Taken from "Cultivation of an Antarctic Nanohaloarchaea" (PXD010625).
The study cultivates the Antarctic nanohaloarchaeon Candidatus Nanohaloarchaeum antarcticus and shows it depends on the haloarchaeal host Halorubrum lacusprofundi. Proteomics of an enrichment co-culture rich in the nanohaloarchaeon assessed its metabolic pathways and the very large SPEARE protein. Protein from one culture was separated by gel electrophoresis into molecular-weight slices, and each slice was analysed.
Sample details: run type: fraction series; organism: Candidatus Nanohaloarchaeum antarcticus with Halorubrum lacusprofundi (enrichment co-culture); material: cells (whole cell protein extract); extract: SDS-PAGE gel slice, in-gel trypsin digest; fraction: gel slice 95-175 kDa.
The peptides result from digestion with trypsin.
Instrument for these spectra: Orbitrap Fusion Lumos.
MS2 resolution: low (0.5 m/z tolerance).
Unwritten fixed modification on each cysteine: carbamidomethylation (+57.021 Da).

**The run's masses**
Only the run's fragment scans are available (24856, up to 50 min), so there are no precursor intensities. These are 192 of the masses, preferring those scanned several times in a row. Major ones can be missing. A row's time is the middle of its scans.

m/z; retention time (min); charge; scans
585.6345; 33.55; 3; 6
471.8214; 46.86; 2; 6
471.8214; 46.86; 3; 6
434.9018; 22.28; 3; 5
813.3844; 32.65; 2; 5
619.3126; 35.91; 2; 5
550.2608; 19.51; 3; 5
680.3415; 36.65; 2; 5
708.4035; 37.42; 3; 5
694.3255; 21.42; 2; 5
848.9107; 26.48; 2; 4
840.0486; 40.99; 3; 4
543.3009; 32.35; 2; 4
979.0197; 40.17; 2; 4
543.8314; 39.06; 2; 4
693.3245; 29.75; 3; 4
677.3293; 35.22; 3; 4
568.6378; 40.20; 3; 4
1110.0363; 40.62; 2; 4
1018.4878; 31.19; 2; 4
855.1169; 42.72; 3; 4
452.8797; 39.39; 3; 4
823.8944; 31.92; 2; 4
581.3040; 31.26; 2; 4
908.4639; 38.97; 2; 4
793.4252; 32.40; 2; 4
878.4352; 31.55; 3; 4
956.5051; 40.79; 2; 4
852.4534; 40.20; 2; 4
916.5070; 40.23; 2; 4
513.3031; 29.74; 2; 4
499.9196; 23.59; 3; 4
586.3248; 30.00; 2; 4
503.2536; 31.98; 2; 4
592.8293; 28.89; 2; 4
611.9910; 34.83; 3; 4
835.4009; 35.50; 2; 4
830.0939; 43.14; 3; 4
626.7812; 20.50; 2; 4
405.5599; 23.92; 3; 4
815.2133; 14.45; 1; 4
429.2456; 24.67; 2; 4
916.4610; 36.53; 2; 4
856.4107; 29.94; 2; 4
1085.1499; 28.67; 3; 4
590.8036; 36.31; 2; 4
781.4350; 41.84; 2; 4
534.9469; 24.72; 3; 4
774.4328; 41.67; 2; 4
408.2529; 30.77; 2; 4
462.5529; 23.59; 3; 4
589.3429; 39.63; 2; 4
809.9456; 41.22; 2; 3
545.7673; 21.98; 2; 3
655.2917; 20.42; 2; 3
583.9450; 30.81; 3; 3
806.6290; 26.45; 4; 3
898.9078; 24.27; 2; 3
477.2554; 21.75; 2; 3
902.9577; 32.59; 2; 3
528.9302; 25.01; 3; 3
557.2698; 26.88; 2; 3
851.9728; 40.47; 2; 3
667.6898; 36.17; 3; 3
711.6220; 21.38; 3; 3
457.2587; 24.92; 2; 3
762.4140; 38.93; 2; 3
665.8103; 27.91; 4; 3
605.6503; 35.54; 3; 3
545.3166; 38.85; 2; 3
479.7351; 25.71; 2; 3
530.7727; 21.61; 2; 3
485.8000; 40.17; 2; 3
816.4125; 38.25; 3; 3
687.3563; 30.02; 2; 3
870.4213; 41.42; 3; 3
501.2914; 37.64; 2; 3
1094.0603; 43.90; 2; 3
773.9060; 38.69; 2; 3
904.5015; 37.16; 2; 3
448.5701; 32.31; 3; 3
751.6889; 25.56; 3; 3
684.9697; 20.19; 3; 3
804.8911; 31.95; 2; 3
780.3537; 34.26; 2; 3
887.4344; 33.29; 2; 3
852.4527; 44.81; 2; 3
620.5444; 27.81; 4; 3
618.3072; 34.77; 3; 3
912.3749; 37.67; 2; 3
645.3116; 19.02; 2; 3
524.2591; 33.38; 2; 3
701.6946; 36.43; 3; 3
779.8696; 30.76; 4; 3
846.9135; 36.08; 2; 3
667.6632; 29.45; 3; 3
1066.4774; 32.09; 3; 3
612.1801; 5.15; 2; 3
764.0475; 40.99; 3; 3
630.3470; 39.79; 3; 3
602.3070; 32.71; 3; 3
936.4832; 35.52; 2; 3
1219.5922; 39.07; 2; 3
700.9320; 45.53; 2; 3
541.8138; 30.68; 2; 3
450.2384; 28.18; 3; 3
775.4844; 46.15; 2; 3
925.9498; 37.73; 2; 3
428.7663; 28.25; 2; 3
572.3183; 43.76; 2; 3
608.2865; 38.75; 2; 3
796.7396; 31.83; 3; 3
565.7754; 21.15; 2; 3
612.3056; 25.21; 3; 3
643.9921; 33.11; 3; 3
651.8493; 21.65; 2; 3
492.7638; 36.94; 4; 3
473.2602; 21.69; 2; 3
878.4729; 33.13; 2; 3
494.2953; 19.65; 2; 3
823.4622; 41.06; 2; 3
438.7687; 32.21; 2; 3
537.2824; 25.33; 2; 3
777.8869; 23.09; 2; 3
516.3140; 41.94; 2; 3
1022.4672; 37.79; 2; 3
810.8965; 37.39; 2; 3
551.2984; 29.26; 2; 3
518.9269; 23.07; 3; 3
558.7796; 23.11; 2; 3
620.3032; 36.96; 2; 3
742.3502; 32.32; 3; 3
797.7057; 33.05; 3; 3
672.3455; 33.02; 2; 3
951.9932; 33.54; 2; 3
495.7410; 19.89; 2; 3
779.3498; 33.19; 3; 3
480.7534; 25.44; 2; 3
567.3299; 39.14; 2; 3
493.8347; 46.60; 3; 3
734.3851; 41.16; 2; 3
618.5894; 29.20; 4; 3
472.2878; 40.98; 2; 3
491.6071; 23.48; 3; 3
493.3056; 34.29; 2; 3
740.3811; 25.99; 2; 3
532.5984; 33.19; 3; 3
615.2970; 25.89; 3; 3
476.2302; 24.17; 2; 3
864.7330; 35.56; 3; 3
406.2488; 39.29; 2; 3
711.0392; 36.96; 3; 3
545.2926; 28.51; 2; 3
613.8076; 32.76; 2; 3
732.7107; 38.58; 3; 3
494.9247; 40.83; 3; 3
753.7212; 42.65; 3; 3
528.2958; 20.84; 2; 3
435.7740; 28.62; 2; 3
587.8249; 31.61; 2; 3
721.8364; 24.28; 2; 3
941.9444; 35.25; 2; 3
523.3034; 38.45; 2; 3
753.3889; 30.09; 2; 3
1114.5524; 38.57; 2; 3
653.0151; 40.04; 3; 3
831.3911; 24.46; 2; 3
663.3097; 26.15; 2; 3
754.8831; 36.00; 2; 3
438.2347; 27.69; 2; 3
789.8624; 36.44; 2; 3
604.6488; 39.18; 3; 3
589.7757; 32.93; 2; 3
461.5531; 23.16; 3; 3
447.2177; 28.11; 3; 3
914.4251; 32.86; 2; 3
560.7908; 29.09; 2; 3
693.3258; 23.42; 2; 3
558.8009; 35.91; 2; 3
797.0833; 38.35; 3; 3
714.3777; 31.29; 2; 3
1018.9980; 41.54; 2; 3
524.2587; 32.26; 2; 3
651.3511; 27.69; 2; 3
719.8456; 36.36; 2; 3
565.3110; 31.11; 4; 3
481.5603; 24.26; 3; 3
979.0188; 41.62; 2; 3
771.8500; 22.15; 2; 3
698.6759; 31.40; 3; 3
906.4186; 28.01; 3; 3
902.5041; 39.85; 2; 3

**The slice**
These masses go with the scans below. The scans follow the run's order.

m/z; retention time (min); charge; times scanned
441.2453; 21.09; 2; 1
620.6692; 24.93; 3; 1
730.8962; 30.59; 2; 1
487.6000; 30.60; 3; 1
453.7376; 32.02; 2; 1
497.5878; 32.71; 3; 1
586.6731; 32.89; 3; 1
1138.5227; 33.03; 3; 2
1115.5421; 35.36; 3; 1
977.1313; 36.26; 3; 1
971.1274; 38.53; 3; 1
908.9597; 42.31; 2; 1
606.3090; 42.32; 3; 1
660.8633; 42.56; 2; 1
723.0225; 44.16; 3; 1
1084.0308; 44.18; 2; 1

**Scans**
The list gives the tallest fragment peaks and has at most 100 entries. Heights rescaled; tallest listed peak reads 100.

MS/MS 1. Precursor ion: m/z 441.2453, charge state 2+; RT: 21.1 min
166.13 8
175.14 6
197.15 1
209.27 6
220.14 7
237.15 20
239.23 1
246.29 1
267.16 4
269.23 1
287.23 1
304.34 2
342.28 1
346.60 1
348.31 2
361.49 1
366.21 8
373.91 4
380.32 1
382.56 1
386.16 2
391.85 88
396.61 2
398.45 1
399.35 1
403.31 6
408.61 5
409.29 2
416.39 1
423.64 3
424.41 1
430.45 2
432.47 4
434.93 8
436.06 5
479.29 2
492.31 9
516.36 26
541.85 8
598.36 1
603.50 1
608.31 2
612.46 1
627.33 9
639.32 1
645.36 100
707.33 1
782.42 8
Best hit: VHEILDR 0.95
Fragment matches: 645.36 is y(5); 391.85 is y(6)^2+; 516.36 is y(4); 237.15 is b(2); 627.33 is y(5)-18; 366.21 is b(3); 782.42 is y(6); 220.14 is b(2)-17; 175.14 is y(1); 403.31 is y(3); 209.27 is a(2); 432.47 is precursor-18^2+; 386.16 is y(3)-17

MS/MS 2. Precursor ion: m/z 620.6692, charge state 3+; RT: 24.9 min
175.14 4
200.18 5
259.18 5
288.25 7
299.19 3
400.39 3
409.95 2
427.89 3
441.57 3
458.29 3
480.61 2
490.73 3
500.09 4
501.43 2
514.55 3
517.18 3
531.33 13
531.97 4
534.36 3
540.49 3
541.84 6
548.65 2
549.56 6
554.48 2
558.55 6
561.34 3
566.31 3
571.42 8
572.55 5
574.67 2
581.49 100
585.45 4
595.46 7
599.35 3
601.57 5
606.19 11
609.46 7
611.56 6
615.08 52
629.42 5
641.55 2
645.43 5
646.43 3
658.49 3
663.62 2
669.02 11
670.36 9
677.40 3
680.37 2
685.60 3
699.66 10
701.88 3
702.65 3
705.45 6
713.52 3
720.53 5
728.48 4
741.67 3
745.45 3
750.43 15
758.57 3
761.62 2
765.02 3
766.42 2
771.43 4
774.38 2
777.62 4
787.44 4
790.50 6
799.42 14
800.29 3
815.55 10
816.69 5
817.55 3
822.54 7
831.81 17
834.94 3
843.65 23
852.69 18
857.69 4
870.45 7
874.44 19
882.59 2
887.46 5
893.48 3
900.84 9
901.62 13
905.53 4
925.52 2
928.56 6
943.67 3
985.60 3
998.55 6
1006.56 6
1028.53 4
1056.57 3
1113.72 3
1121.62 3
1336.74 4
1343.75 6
Best hit: RATELVETQSVESVRR 0.99
Fragment matches: 615.08 is precursor-18^3+; 843.65 is b(15)^2+ or y(15)-18^2+; 852.69 is y(15)^2+; 799.42 is b(7); 531.33 is y(9)^2+; 815.55 is y(7)-17; 670.36 is b(6); 571.42 is b(5); 1343.75 is b(12); 645.43 is y(11)^2+; 200.18 is a(2); 816.69 is y(7)-17 M+1; 175.14 is y(1); 1028.53 is b(9); 800.29 is b(7) M+1; 745.45 is y(6); 458.29 is b(4)

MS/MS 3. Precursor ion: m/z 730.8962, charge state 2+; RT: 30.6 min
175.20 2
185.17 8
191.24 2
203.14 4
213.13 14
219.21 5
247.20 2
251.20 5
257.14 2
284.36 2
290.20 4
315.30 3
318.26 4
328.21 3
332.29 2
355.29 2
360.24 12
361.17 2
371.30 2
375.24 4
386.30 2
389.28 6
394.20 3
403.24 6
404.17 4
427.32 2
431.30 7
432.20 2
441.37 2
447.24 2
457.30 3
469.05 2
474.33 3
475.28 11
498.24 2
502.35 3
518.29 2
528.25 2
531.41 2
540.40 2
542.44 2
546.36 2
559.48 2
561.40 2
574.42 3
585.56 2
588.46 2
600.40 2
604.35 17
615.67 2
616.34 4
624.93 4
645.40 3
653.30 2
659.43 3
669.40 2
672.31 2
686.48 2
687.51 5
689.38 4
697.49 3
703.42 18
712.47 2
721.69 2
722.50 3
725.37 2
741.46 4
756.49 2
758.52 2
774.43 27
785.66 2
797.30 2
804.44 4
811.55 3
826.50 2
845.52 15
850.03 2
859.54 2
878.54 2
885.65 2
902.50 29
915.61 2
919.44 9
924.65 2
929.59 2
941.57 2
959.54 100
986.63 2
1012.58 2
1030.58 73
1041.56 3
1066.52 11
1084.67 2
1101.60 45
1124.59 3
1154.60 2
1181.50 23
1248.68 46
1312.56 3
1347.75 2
Best hit: IVFAAGGAAVEATQR 0.99
Fragment matches: 959.54 is y(10); 1030.58 is y(11); 1248.68 is y(13); 1101.60 is y(12); 902.50 is y(9); 774.43 is y(7); 703.42 is y(6); 604.35 is y(5); 845.52 is y(8); 213.13 is b(2); 360.24 is b(3); 475.28 is y(4); 185.17 is a(2); 431.30 is b(4); 403.24 is a(4); 687.51 is b(8); 624.93 is y(13)^2+; 616.34 is b(7); 502.35 is b(5); 457.30 is y(4)-18; 474.33 is a(5); 659.43 is a(8); 941.57 is y(10)-18; 175.20 is y(1); 758.52 is b(9); 386.30 is y(3)-18; 686.48 is y(6)-17; 432.20 is b(4) M+1; 361.17 is b(3) M+1

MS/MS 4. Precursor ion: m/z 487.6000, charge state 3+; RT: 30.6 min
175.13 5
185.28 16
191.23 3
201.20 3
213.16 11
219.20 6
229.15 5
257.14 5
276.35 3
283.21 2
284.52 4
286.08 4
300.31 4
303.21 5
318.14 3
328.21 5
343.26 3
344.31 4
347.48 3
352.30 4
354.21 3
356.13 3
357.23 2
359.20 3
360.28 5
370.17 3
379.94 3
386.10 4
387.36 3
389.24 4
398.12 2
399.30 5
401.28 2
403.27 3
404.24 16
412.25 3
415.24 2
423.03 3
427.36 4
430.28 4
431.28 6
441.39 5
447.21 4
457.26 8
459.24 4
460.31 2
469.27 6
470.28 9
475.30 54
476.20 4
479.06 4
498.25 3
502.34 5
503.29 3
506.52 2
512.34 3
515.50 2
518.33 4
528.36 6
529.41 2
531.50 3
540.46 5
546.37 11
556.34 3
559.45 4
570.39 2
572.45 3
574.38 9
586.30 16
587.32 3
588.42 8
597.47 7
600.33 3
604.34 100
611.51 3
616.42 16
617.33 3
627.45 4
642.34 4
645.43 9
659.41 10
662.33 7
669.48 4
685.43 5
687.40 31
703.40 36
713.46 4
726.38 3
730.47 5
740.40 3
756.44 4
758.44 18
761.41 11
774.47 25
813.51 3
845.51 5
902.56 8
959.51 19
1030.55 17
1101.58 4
Same neutral mass as scan 3, at another charge and at about the same time. The peaks in common include that scan's y(5), y(6), y(7), y(8), y(9), y(10), y(11) and y(12).
Best hit: IVFAAGGAAVEATQR 0.99
Fragment matches: 604.34 is y(5); 475.30 is y(4); 703.40 is y(6); 687.40 is b(8); 774.47 is y(7); 959.51 is y(10); 758.44 is b(9); 1030.55 is y(11); 185.28 is a(2); 404.24 is y(3); 616.42 is b(7); 586.30 is y(5)-18; 213.16 is b(2); 659.41 is a(8); 902.56 is y(9); 457.26 is y(4)-18; 431.28 is b(4); 502.34 is b(5); 175.13 is y(1); 360.28 is b(3); 845.51 is y(8); 685.43 is y(6)-18; 303.21 is y(2); 1101.58 is y(12); 476.20 is y(4) M+1; 617.33 is b(7) M+1

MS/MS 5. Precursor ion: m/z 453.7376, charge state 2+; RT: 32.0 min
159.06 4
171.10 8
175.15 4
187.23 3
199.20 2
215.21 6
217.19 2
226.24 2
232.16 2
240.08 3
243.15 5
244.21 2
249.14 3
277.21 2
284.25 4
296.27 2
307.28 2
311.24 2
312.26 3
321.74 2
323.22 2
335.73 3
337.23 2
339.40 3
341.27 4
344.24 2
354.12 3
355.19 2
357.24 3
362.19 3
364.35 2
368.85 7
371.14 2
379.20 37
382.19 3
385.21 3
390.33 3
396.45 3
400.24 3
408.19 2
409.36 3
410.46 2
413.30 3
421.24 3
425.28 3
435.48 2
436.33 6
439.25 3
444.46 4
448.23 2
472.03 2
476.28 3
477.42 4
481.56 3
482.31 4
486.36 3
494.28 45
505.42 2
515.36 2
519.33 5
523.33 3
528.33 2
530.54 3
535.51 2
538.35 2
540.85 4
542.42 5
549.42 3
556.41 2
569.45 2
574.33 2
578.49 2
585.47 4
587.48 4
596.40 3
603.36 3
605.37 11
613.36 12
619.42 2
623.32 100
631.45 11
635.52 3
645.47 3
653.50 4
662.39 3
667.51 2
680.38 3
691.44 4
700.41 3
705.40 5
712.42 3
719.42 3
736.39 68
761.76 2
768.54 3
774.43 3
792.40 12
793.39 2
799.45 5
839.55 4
Best hit: GLIEDFGR 0.99
Fragment matches: 623.32 is y(5); 736.39 is y(6); 494.28 is y(4); 379.20 is y(3); 605.37 is y(5)-18; 171.10 is b(2); 284.25 is b(3); 175.15 is y(1); 413.30 is b(4); 362.19 is y(3)-17; 476.28 is y(4)-18; 528.33 is b(5); 232.16 is y(2)

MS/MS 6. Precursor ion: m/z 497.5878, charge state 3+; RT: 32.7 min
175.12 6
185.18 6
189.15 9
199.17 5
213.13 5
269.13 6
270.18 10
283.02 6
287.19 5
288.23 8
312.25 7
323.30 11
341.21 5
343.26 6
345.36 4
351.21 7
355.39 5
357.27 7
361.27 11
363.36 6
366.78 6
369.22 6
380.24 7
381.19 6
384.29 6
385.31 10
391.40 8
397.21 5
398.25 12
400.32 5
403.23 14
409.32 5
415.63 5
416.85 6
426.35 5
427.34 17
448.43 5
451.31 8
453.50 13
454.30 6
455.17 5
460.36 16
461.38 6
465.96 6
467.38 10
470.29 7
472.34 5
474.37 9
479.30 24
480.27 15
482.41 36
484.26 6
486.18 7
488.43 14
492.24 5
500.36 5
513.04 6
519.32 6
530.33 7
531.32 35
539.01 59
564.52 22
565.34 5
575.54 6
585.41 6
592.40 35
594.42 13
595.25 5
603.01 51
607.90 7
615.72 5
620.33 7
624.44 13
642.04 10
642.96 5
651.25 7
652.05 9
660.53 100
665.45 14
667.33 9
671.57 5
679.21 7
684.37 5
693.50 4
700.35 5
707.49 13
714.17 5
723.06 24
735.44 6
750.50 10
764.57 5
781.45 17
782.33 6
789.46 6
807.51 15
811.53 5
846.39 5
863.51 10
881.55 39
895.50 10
Best hit: GNDQLRFEAVWR 0.99
Fragment matches: 660.53 is y(10)^2+ or y(5); 539.01 is y(8)^2+; 603.01 is y(9)^2+; 482.41 is y(7)^2+; 531.32 is y(4); 460.36 is y(3); 807.51 is y(6); 398.25 is b(4)-17; 361.27 is y(2); 270.18 is b(3)-17; 461.38 is y(3) M+1; 175.12 is y(1); 269.13 is b(3)-18; 397.21 is b(4)-18; 287.19 is b(3); 684.37 is b(6)

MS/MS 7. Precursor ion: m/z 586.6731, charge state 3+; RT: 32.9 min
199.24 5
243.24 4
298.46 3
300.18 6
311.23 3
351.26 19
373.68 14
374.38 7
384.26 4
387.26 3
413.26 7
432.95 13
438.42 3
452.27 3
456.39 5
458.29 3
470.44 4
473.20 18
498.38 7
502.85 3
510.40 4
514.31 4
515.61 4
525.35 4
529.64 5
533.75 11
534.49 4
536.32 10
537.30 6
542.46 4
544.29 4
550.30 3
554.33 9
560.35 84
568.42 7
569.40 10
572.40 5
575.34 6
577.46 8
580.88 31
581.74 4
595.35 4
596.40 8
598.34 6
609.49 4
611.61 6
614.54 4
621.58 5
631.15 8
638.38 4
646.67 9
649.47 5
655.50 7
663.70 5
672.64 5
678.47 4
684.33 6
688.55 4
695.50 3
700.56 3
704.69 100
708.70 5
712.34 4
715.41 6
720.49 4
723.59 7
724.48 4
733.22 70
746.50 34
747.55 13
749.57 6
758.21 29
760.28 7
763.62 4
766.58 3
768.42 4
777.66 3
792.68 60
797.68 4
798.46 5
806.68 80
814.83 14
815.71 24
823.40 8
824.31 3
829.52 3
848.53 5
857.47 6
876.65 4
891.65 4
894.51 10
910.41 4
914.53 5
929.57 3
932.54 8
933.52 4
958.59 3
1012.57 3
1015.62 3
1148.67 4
Best hit: LIDRPIRPLFADGFK 0.99
Fragment matches: 704.69 is b(12)^2+; 806.68 is b(14)^2+; 733.22 is b(13)^2+; 580.88 is precursor-18^3+; 351.26 is y(3); 473.20 is y(12)^3+; 432.95 is b(7)^2+; 894.51 is y(8); 646.67 is b(11)^2+; 631.15 is y(11)^2+; 577.46 is b(5)-18; 823.40 is y(14)^2+; 498.38 is b(4); 684.33 is y(6); 595.35 is b(5)

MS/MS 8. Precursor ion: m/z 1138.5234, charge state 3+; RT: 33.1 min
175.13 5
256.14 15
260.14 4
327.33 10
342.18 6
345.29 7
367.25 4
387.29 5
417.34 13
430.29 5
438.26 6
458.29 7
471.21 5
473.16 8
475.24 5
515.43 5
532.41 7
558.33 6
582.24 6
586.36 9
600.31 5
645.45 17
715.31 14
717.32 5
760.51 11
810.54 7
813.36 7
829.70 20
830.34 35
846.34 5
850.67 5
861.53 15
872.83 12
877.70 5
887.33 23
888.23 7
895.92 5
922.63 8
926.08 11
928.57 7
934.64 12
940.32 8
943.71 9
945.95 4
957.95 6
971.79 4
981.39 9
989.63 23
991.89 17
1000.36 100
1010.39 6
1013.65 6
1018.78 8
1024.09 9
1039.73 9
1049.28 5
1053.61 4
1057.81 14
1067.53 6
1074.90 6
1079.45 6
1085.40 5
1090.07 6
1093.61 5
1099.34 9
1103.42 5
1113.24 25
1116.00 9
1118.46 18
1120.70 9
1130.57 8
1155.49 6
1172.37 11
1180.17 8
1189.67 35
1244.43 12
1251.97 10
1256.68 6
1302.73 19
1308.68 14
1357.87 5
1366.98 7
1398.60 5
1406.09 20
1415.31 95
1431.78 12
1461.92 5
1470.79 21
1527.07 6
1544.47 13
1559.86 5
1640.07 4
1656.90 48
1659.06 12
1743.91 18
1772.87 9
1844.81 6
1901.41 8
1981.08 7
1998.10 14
Best hit: IAAAMQPDEEEDDPGTSPQELAEKTDIDLER 0.99
Fragment matches: 1000.36 is y(18)^2+; 1656.90 is y(14); 1189.67 is y(10); 1113.24 is b(21)^2+; 989.63 is y(8); 1302.73 is y(11); 1743.91 is y(15); 645.45 is y(5); 991.89 is b(19)^2+; 861.53 is y(7); 256.14 is b(3); 1057.81 is y(19)^2+; 1308.68 is y(23)^2+; 417.34 is y(3); 1544.47 is y(27)^2+; 1244.43 is y(22)^2+; 872.83 is y(15)^2+ or y(23)^3+; 1431.78 is y(12); 760.51 is y(6); 327.33 is b(4); 943.71 is y(25)^3+; 586.36 is b(6); 458.29 is b(5); 1981.08 is y(18)-18; 532.41 is y(4); 558.33 is a(6); 1559.86 is y(13); 430.29 is a(5); 1398.60 is b(13)-17; 175.13 is y(1)

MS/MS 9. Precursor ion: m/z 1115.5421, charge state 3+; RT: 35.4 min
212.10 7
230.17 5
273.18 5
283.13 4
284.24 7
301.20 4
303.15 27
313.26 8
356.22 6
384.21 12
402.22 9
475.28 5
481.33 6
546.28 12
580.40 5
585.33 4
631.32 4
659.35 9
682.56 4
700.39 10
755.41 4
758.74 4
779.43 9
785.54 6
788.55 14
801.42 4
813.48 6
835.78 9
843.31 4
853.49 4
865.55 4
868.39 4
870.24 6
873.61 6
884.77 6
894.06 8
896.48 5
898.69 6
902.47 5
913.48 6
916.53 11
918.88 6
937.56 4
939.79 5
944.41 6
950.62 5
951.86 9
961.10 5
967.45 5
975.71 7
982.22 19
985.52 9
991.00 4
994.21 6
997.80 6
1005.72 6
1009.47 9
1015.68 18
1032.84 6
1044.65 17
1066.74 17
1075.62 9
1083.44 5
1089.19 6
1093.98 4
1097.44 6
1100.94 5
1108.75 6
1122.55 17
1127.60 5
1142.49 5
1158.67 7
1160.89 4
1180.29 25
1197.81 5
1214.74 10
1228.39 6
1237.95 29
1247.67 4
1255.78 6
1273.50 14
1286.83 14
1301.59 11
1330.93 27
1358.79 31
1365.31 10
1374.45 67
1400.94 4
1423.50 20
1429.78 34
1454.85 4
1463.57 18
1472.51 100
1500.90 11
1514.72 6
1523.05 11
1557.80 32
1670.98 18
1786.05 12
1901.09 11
Best hit: ATGATPVSSVDDLTEDDLGAAGSVAQKEIAGDQR 0.99
Fragment matches: 1472.51 is y(29)^2+; 1374.45 is y(27)^2+; 1429.78 is y(14); 1557.80 is y(16); 1358.79 is y(13); 1237.95 is y(24)^2+; 1330.93 is y(26)^2+; 303.15 is y(2); 1180.29 is y(23)^2+; 1423.50 is y(28)^2+; 982.22 is y(29)^3+; 1015.68 is y(20)^2+ or y(30)^3+; 1670.98 is y(17); 1044.65 is y(9); 1122.55 is y(22)^2+; 788.55 is y(7); 384.21 is b(5)-18; 1786.05 is y(18); 546.28 is y(5); 1301.59 is y(12); 916.53 is y(8); 1523.05 is y(30)^2+; 1500.90 is y(15); 1901.09 is y(19); 1214.74 is y(11) or b(13); 1365.31 is y(27)-18^2+; 779.43 is y(16)^2+; 835.78 is y(17)^2+; 659.35 is y(6); 402.22 is b(5); 212.10 is b(3)-18; 481.33 is b(6)-18; 994.21 is b(21)^2+; 580.40 is b(7)-18; 475.28 is y(4); 1083.44 is b(12)-18; 230.17 is b(3); 301.20 is b(4); 283.13 is b(4)-18; 853.49 is b(10)-18

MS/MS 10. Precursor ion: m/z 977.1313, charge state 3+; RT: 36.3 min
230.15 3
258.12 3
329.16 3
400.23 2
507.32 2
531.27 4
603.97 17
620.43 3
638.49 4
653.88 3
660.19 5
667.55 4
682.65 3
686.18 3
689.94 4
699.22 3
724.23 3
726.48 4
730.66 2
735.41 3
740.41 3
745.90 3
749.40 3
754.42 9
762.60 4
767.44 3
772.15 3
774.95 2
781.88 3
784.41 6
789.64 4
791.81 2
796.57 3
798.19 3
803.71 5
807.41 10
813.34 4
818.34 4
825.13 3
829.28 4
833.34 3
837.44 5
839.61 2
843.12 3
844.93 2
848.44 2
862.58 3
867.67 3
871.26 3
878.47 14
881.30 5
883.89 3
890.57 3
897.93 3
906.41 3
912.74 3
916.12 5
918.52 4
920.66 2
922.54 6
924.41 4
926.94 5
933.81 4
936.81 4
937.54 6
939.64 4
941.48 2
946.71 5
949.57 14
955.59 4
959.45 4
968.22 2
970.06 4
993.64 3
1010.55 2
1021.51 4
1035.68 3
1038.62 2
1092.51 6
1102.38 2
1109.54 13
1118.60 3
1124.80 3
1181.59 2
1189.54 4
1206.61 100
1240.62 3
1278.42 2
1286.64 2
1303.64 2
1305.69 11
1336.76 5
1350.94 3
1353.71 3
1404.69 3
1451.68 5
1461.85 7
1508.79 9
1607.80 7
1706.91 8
Best hit: QTGGPTIFHVADEN[Deamidated]GVVPCAAFEEAGVR 0.95
Fragment matches: 1206.61 is y(11); 603.97 is y(11)^2+ or b(12)-18^2+; 878.47 is y(8); 949.57 is y(9); 1109.54 is y(10); 1305.69 is y(12); 807.41 is y(7); 1508.79 is b(15)-17; 754.42 is b(15)-18^2+; 1461.85 is y(14); 784.41 is b(8)-18; 1021.51 is b(10)-17; 531.27 is y(5); 939.64 is b(9); 1189.54 is y(11)-17; 862.58 is b(17)^2+; 230.15 is b(2); 1353.71 is b(13); 1404.69 is y(13); 1038.62 is b(10)

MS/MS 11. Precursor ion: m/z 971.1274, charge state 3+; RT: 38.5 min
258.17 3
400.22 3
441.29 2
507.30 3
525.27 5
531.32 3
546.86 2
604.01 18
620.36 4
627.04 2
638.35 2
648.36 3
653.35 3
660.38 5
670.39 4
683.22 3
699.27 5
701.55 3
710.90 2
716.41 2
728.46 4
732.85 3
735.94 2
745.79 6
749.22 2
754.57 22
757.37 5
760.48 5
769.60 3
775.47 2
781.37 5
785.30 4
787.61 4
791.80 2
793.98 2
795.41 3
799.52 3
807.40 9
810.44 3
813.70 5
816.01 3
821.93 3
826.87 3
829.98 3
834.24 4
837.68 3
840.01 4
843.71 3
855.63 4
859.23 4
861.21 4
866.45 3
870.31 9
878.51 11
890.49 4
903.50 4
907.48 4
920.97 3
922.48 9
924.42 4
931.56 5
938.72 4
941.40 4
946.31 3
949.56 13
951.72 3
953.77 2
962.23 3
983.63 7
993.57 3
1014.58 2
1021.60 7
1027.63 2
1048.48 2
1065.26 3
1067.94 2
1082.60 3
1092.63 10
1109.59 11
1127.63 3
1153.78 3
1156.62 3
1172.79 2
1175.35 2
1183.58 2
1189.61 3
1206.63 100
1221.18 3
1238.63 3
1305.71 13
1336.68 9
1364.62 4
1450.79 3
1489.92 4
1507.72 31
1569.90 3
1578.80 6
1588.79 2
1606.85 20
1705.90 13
Against scan 10, the neutral mass is about 18.01 Da lighter. Recurring here: scan 10's y(5), y(7), y(8), y(9), y(10), y(11) and y(12).
Best hit: [Gln->pyro-Glu]-QTGGPTIFHVADENGVVPCAAFEEAGVR 0.99
Fragment matches: 1206.63 is y(11); 1507.72 is b(15); 754.57 is b(15)^2+; 1606.85 is b(16); 604.01 is y(11)^2+; 1705.90 is b(17); 1305.71 is y(12); 949.56 is y(9); 878.51 is y(8); 1109.59 is y(10); 1092.63 is b(11); 1336.68 is b(13); 922.48 is b(9); 807.40 is y(7); 1021.60 is b(10); 931.56 is y(9)-18; 525.27 is b(6); 660.38 is y(6); 620.36 is b(7)-18; 507.30 is b(6)-18; 531.32 is y(5); 1450.79 is b(14); 638.35 is b(7); 1588.79 is b(16)-18

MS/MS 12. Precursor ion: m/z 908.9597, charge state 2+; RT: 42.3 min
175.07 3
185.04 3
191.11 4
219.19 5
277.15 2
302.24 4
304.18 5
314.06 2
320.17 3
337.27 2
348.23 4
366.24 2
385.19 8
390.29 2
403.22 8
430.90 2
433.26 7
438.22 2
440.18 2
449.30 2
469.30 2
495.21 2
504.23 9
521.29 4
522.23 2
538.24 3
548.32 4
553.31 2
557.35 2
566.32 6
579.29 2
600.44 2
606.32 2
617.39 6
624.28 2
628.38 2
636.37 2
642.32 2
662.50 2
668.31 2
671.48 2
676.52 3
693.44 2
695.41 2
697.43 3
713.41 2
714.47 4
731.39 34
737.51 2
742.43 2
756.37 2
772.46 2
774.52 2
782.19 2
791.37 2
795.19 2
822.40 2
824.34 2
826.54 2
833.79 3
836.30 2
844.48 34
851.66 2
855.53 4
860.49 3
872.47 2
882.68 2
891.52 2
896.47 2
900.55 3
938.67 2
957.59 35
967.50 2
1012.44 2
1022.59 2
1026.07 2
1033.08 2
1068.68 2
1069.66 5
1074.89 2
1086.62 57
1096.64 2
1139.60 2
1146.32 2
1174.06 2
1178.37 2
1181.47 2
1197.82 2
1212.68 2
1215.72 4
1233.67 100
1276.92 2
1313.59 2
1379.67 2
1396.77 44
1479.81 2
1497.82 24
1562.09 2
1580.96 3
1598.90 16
Best hit: AFTTYFELINLAEER 0.99
Fragment matches: 1233.67 is y(10); 1086.62 is y(9); 1396.77 is y(11); 957.59 is y(8); 731.39 is y(6) or b(6); 844.48 is y(7); 1497.82 is y(12); 1598.90 is y(13); 504.23 is y(4); 403.22 is b(4)-18; 433.26 is y(3); 617.39 is y(5); 566.32 is b(5)-18; 219.19 is b(2); 304.18 is y(2); 191.11 is a(2); 1215.72 is y(10)-18; 714.47 is y(6)-17; 302.24 is b(3)-18; 320.17 is b(3); 860.49 is b(7); 1580.96 is y(13)-18; 175.07 is y(1); 826.54 is y(7)-18; 1379.67 is y(11)-17; 1313.59 is b(11)

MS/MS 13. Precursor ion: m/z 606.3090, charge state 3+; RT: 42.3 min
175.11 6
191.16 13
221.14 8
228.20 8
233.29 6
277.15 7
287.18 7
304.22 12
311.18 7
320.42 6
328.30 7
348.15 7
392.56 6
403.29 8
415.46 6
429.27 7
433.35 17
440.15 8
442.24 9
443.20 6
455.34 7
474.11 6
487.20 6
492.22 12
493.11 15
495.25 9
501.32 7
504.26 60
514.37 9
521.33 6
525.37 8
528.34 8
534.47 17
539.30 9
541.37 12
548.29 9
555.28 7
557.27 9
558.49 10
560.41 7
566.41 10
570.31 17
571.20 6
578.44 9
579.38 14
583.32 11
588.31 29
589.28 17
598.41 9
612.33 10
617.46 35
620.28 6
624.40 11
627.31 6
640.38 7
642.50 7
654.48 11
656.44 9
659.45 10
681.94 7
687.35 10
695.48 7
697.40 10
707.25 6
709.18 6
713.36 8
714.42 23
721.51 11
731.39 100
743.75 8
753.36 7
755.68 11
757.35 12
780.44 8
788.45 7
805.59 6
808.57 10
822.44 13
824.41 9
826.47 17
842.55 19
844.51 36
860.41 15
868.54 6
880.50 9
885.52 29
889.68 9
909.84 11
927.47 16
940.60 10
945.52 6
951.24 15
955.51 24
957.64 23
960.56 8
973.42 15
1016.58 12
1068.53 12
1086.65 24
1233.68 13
Same neutral mass as scan 12, in a different charge state and at about the same time. Shared peaks include scan 12's b(7), y(1), y(2), y(3), y(4), y(7), y(8) and y(10).
Best hit: AFTTYFELINLAEER 0.99
Fragment matches: 731.39 is y(6) or b(6); 504.26 is y(4); 844.51 is y(7); 617.46 is y(5) or y(10)^2+; 955.51 is b(8)-18; 1086.65 is y(9) or b(9); 714.42 is y(6)-17; 957.64 is y(8); 433.35 is y(3); 860.41 is b(7); 973.42 is b(8); 1233.68 is y(10); 191.16 is a(2); 304.22 is y(2); 757.35 is b(13)^2+; 940.60 is y(8)-17; 403.29 is b(4)-18; 713.36 is b(6)-18 or y(6)-18; 287.18 is y(2)-17; 175.11 is y(1)

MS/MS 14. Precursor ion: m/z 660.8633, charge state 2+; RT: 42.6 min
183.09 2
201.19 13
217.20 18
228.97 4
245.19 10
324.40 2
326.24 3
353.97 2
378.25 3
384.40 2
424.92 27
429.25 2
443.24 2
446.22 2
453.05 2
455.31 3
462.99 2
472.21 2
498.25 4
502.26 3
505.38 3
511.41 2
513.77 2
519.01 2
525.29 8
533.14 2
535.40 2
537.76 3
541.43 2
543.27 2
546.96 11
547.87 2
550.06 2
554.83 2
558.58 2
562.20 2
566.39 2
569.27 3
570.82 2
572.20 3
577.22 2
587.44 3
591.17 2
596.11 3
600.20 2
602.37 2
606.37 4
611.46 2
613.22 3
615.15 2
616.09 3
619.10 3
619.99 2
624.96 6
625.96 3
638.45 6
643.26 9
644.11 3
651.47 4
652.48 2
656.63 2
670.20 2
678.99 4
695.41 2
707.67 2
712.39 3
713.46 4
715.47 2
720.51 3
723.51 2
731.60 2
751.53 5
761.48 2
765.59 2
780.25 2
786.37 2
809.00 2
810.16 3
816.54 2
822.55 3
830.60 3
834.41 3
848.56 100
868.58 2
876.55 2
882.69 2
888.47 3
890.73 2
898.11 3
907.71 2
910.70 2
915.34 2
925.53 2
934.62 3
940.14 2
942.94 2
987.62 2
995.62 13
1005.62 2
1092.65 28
Best hit: DLPFPLIFSGSK 0.99
Fragment matches: 848.56 is y(8); 1092.65 is y(10); 424.92 is y(8)^2+; 217.20 is y(2)-17; 995.62 is y(9); 201.19 is a(2); 546.96 is y(10)^2+; 525.29 is y(5); 638.45 is y(6); 751.53 is y(7); 455.31 is b(4)-18; 326.24 is b(3); 830.60 is y(8)-18; 378.25 is y(4)

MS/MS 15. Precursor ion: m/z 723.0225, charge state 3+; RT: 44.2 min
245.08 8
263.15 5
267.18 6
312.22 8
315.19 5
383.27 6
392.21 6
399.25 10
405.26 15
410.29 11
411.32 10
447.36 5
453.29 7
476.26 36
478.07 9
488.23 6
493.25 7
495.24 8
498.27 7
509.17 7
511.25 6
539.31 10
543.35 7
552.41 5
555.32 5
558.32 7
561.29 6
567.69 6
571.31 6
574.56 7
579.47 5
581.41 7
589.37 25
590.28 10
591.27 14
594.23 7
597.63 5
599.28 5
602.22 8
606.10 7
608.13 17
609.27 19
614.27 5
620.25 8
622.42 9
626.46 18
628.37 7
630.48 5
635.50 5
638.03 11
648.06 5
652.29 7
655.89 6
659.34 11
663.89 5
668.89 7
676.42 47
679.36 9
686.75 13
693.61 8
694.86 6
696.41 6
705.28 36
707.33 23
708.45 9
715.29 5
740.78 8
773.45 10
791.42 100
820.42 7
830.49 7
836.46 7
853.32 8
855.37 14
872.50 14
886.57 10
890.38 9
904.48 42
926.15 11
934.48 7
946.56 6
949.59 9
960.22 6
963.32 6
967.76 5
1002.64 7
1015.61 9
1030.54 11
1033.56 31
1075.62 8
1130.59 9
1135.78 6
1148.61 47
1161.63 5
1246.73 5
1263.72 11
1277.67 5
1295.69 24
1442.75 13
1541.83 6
Best hit: ENAPTIVFFDEIDSIATER 0.99
Fragment matches: 791.42 is y(7); 676.42 is y(6); 1148.61 is y(10); 904.48 is y(8); 476.26 is y(4); 1033.56 is y(9); 589.37 is y(5); 1295.69 is y(11); 707.33 is b(7)-18; 609.27 is b(6)-17; 626.46 is b(6); 405.26 is y(3); 872.50 is b(8); 1442.75 is y(12); 1263.72 is b(11); 659.34 is y(6)-17; 886.57 is y(8)-18; 590.28 is y(5) M+1; 773.45 is y(7)-18; 1130.59 is y(10)-18; 495.24 is b(5)-18; 1541.83 is y(13); 315.19 is b(3); 1277.67 is y(11)-18

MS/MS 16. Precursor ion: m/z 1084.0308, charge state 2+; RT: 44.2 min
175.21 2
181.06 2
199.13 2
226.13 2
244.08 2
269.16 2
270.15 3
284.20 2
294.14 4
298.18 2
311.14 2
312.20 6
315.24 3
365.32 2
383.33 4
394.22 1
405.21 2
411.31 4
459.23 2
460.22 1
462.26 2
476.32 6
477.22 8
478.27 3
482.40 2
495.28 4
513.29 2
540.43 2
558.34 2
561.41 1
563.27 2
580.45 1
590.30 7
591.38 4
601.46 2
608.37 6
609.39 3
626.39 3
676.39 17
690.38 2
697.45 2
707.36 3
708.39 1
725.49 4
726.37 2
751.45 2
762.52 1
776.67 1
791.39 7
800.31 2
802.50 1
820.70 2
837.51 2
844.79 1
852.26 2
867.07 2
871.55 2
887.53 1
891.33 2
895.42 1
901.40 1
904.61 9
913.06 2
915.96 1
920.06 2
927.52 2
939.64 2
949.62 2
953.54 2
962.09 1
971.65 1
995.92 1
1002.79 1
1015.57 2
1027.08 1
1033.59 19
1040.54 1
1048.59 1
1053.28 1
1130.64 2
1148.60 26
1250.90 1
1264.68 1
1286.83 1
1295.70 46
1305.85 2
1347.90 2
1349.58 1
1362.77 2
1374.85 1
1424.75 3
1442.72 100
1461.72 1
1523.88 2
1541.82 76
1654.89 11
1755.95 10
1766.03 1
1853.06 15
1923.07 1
The same neutral mass as scan 15, at another charge and at about the same time. The peaks in common include that scan's y(6), y(7), y(8), y(9), y(10), y(11), y(12) and y(13).
Best hit: ENAPTIVFFDEIDSIATER 0.99
Fragment matches: 1442.72 is y(12); 1541.82 is y(13); 1295.70 is y(11); 1148.60 is y(10); 1033.59 is y(9); 676.39 is y(6); 1853.06 is y(16); 1654.89 is y(14); 1755.95 is y(15); 904.61 is y(8); 791.39 is y(7); 608.37 is b(6)-18; 476.32 is y(4); 725.49 is b(7); 495.28 is b(5)-18; 315.24 is b(3); 707.36 is b(7)-18; 1424.75 is y(12)-18; 626.39 is b(6); 1130.64 is y(10)-18; 513.29 is b(5); 1523.88 is y(13)-18; 405.21 is y(3); 244.08 is b(2); 726.37 is b(7) M+1

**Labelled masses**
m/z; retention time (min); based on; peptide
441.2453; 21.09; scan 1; VHEILDR
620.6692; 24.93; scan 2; RATELVETQSVESVRR
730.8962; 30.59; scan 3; IVFAAGGAAVEATQR
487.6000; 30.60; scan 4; IVFAAGGAAVEATQR
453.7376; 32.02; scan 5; GLIEDFGR
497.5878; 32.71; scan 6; GNDQLRFEAVWR
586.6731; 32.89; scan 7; LIDRPIRPLFADGFK
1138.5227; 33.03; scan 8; IAAAMQPDEEEDDPGTSPQELAEKTDIDLER
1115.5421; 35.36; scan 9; ATGATPVSSVDDLTEDDLGAAGSVAQKEIAGDQR
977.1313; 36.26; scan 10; QTGGPTIFHVADEN[Deamidated]GVVPCAAFEEAGVR
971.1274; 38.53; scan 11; [Gln->pyro-Glu]-QTGGPTIFHVADENGVVPCAAFEEAGVR
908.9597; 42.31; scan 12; AFTTYFELINLAEER
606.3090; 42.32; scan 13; AFTTYFELINLAEER
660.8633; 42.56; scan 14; DLPFPLIFSGSK
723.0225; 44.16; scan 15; ENAPTIVFFDEIDSIATER
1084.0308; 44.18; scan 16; ENAPTIVFFDEIDSIATER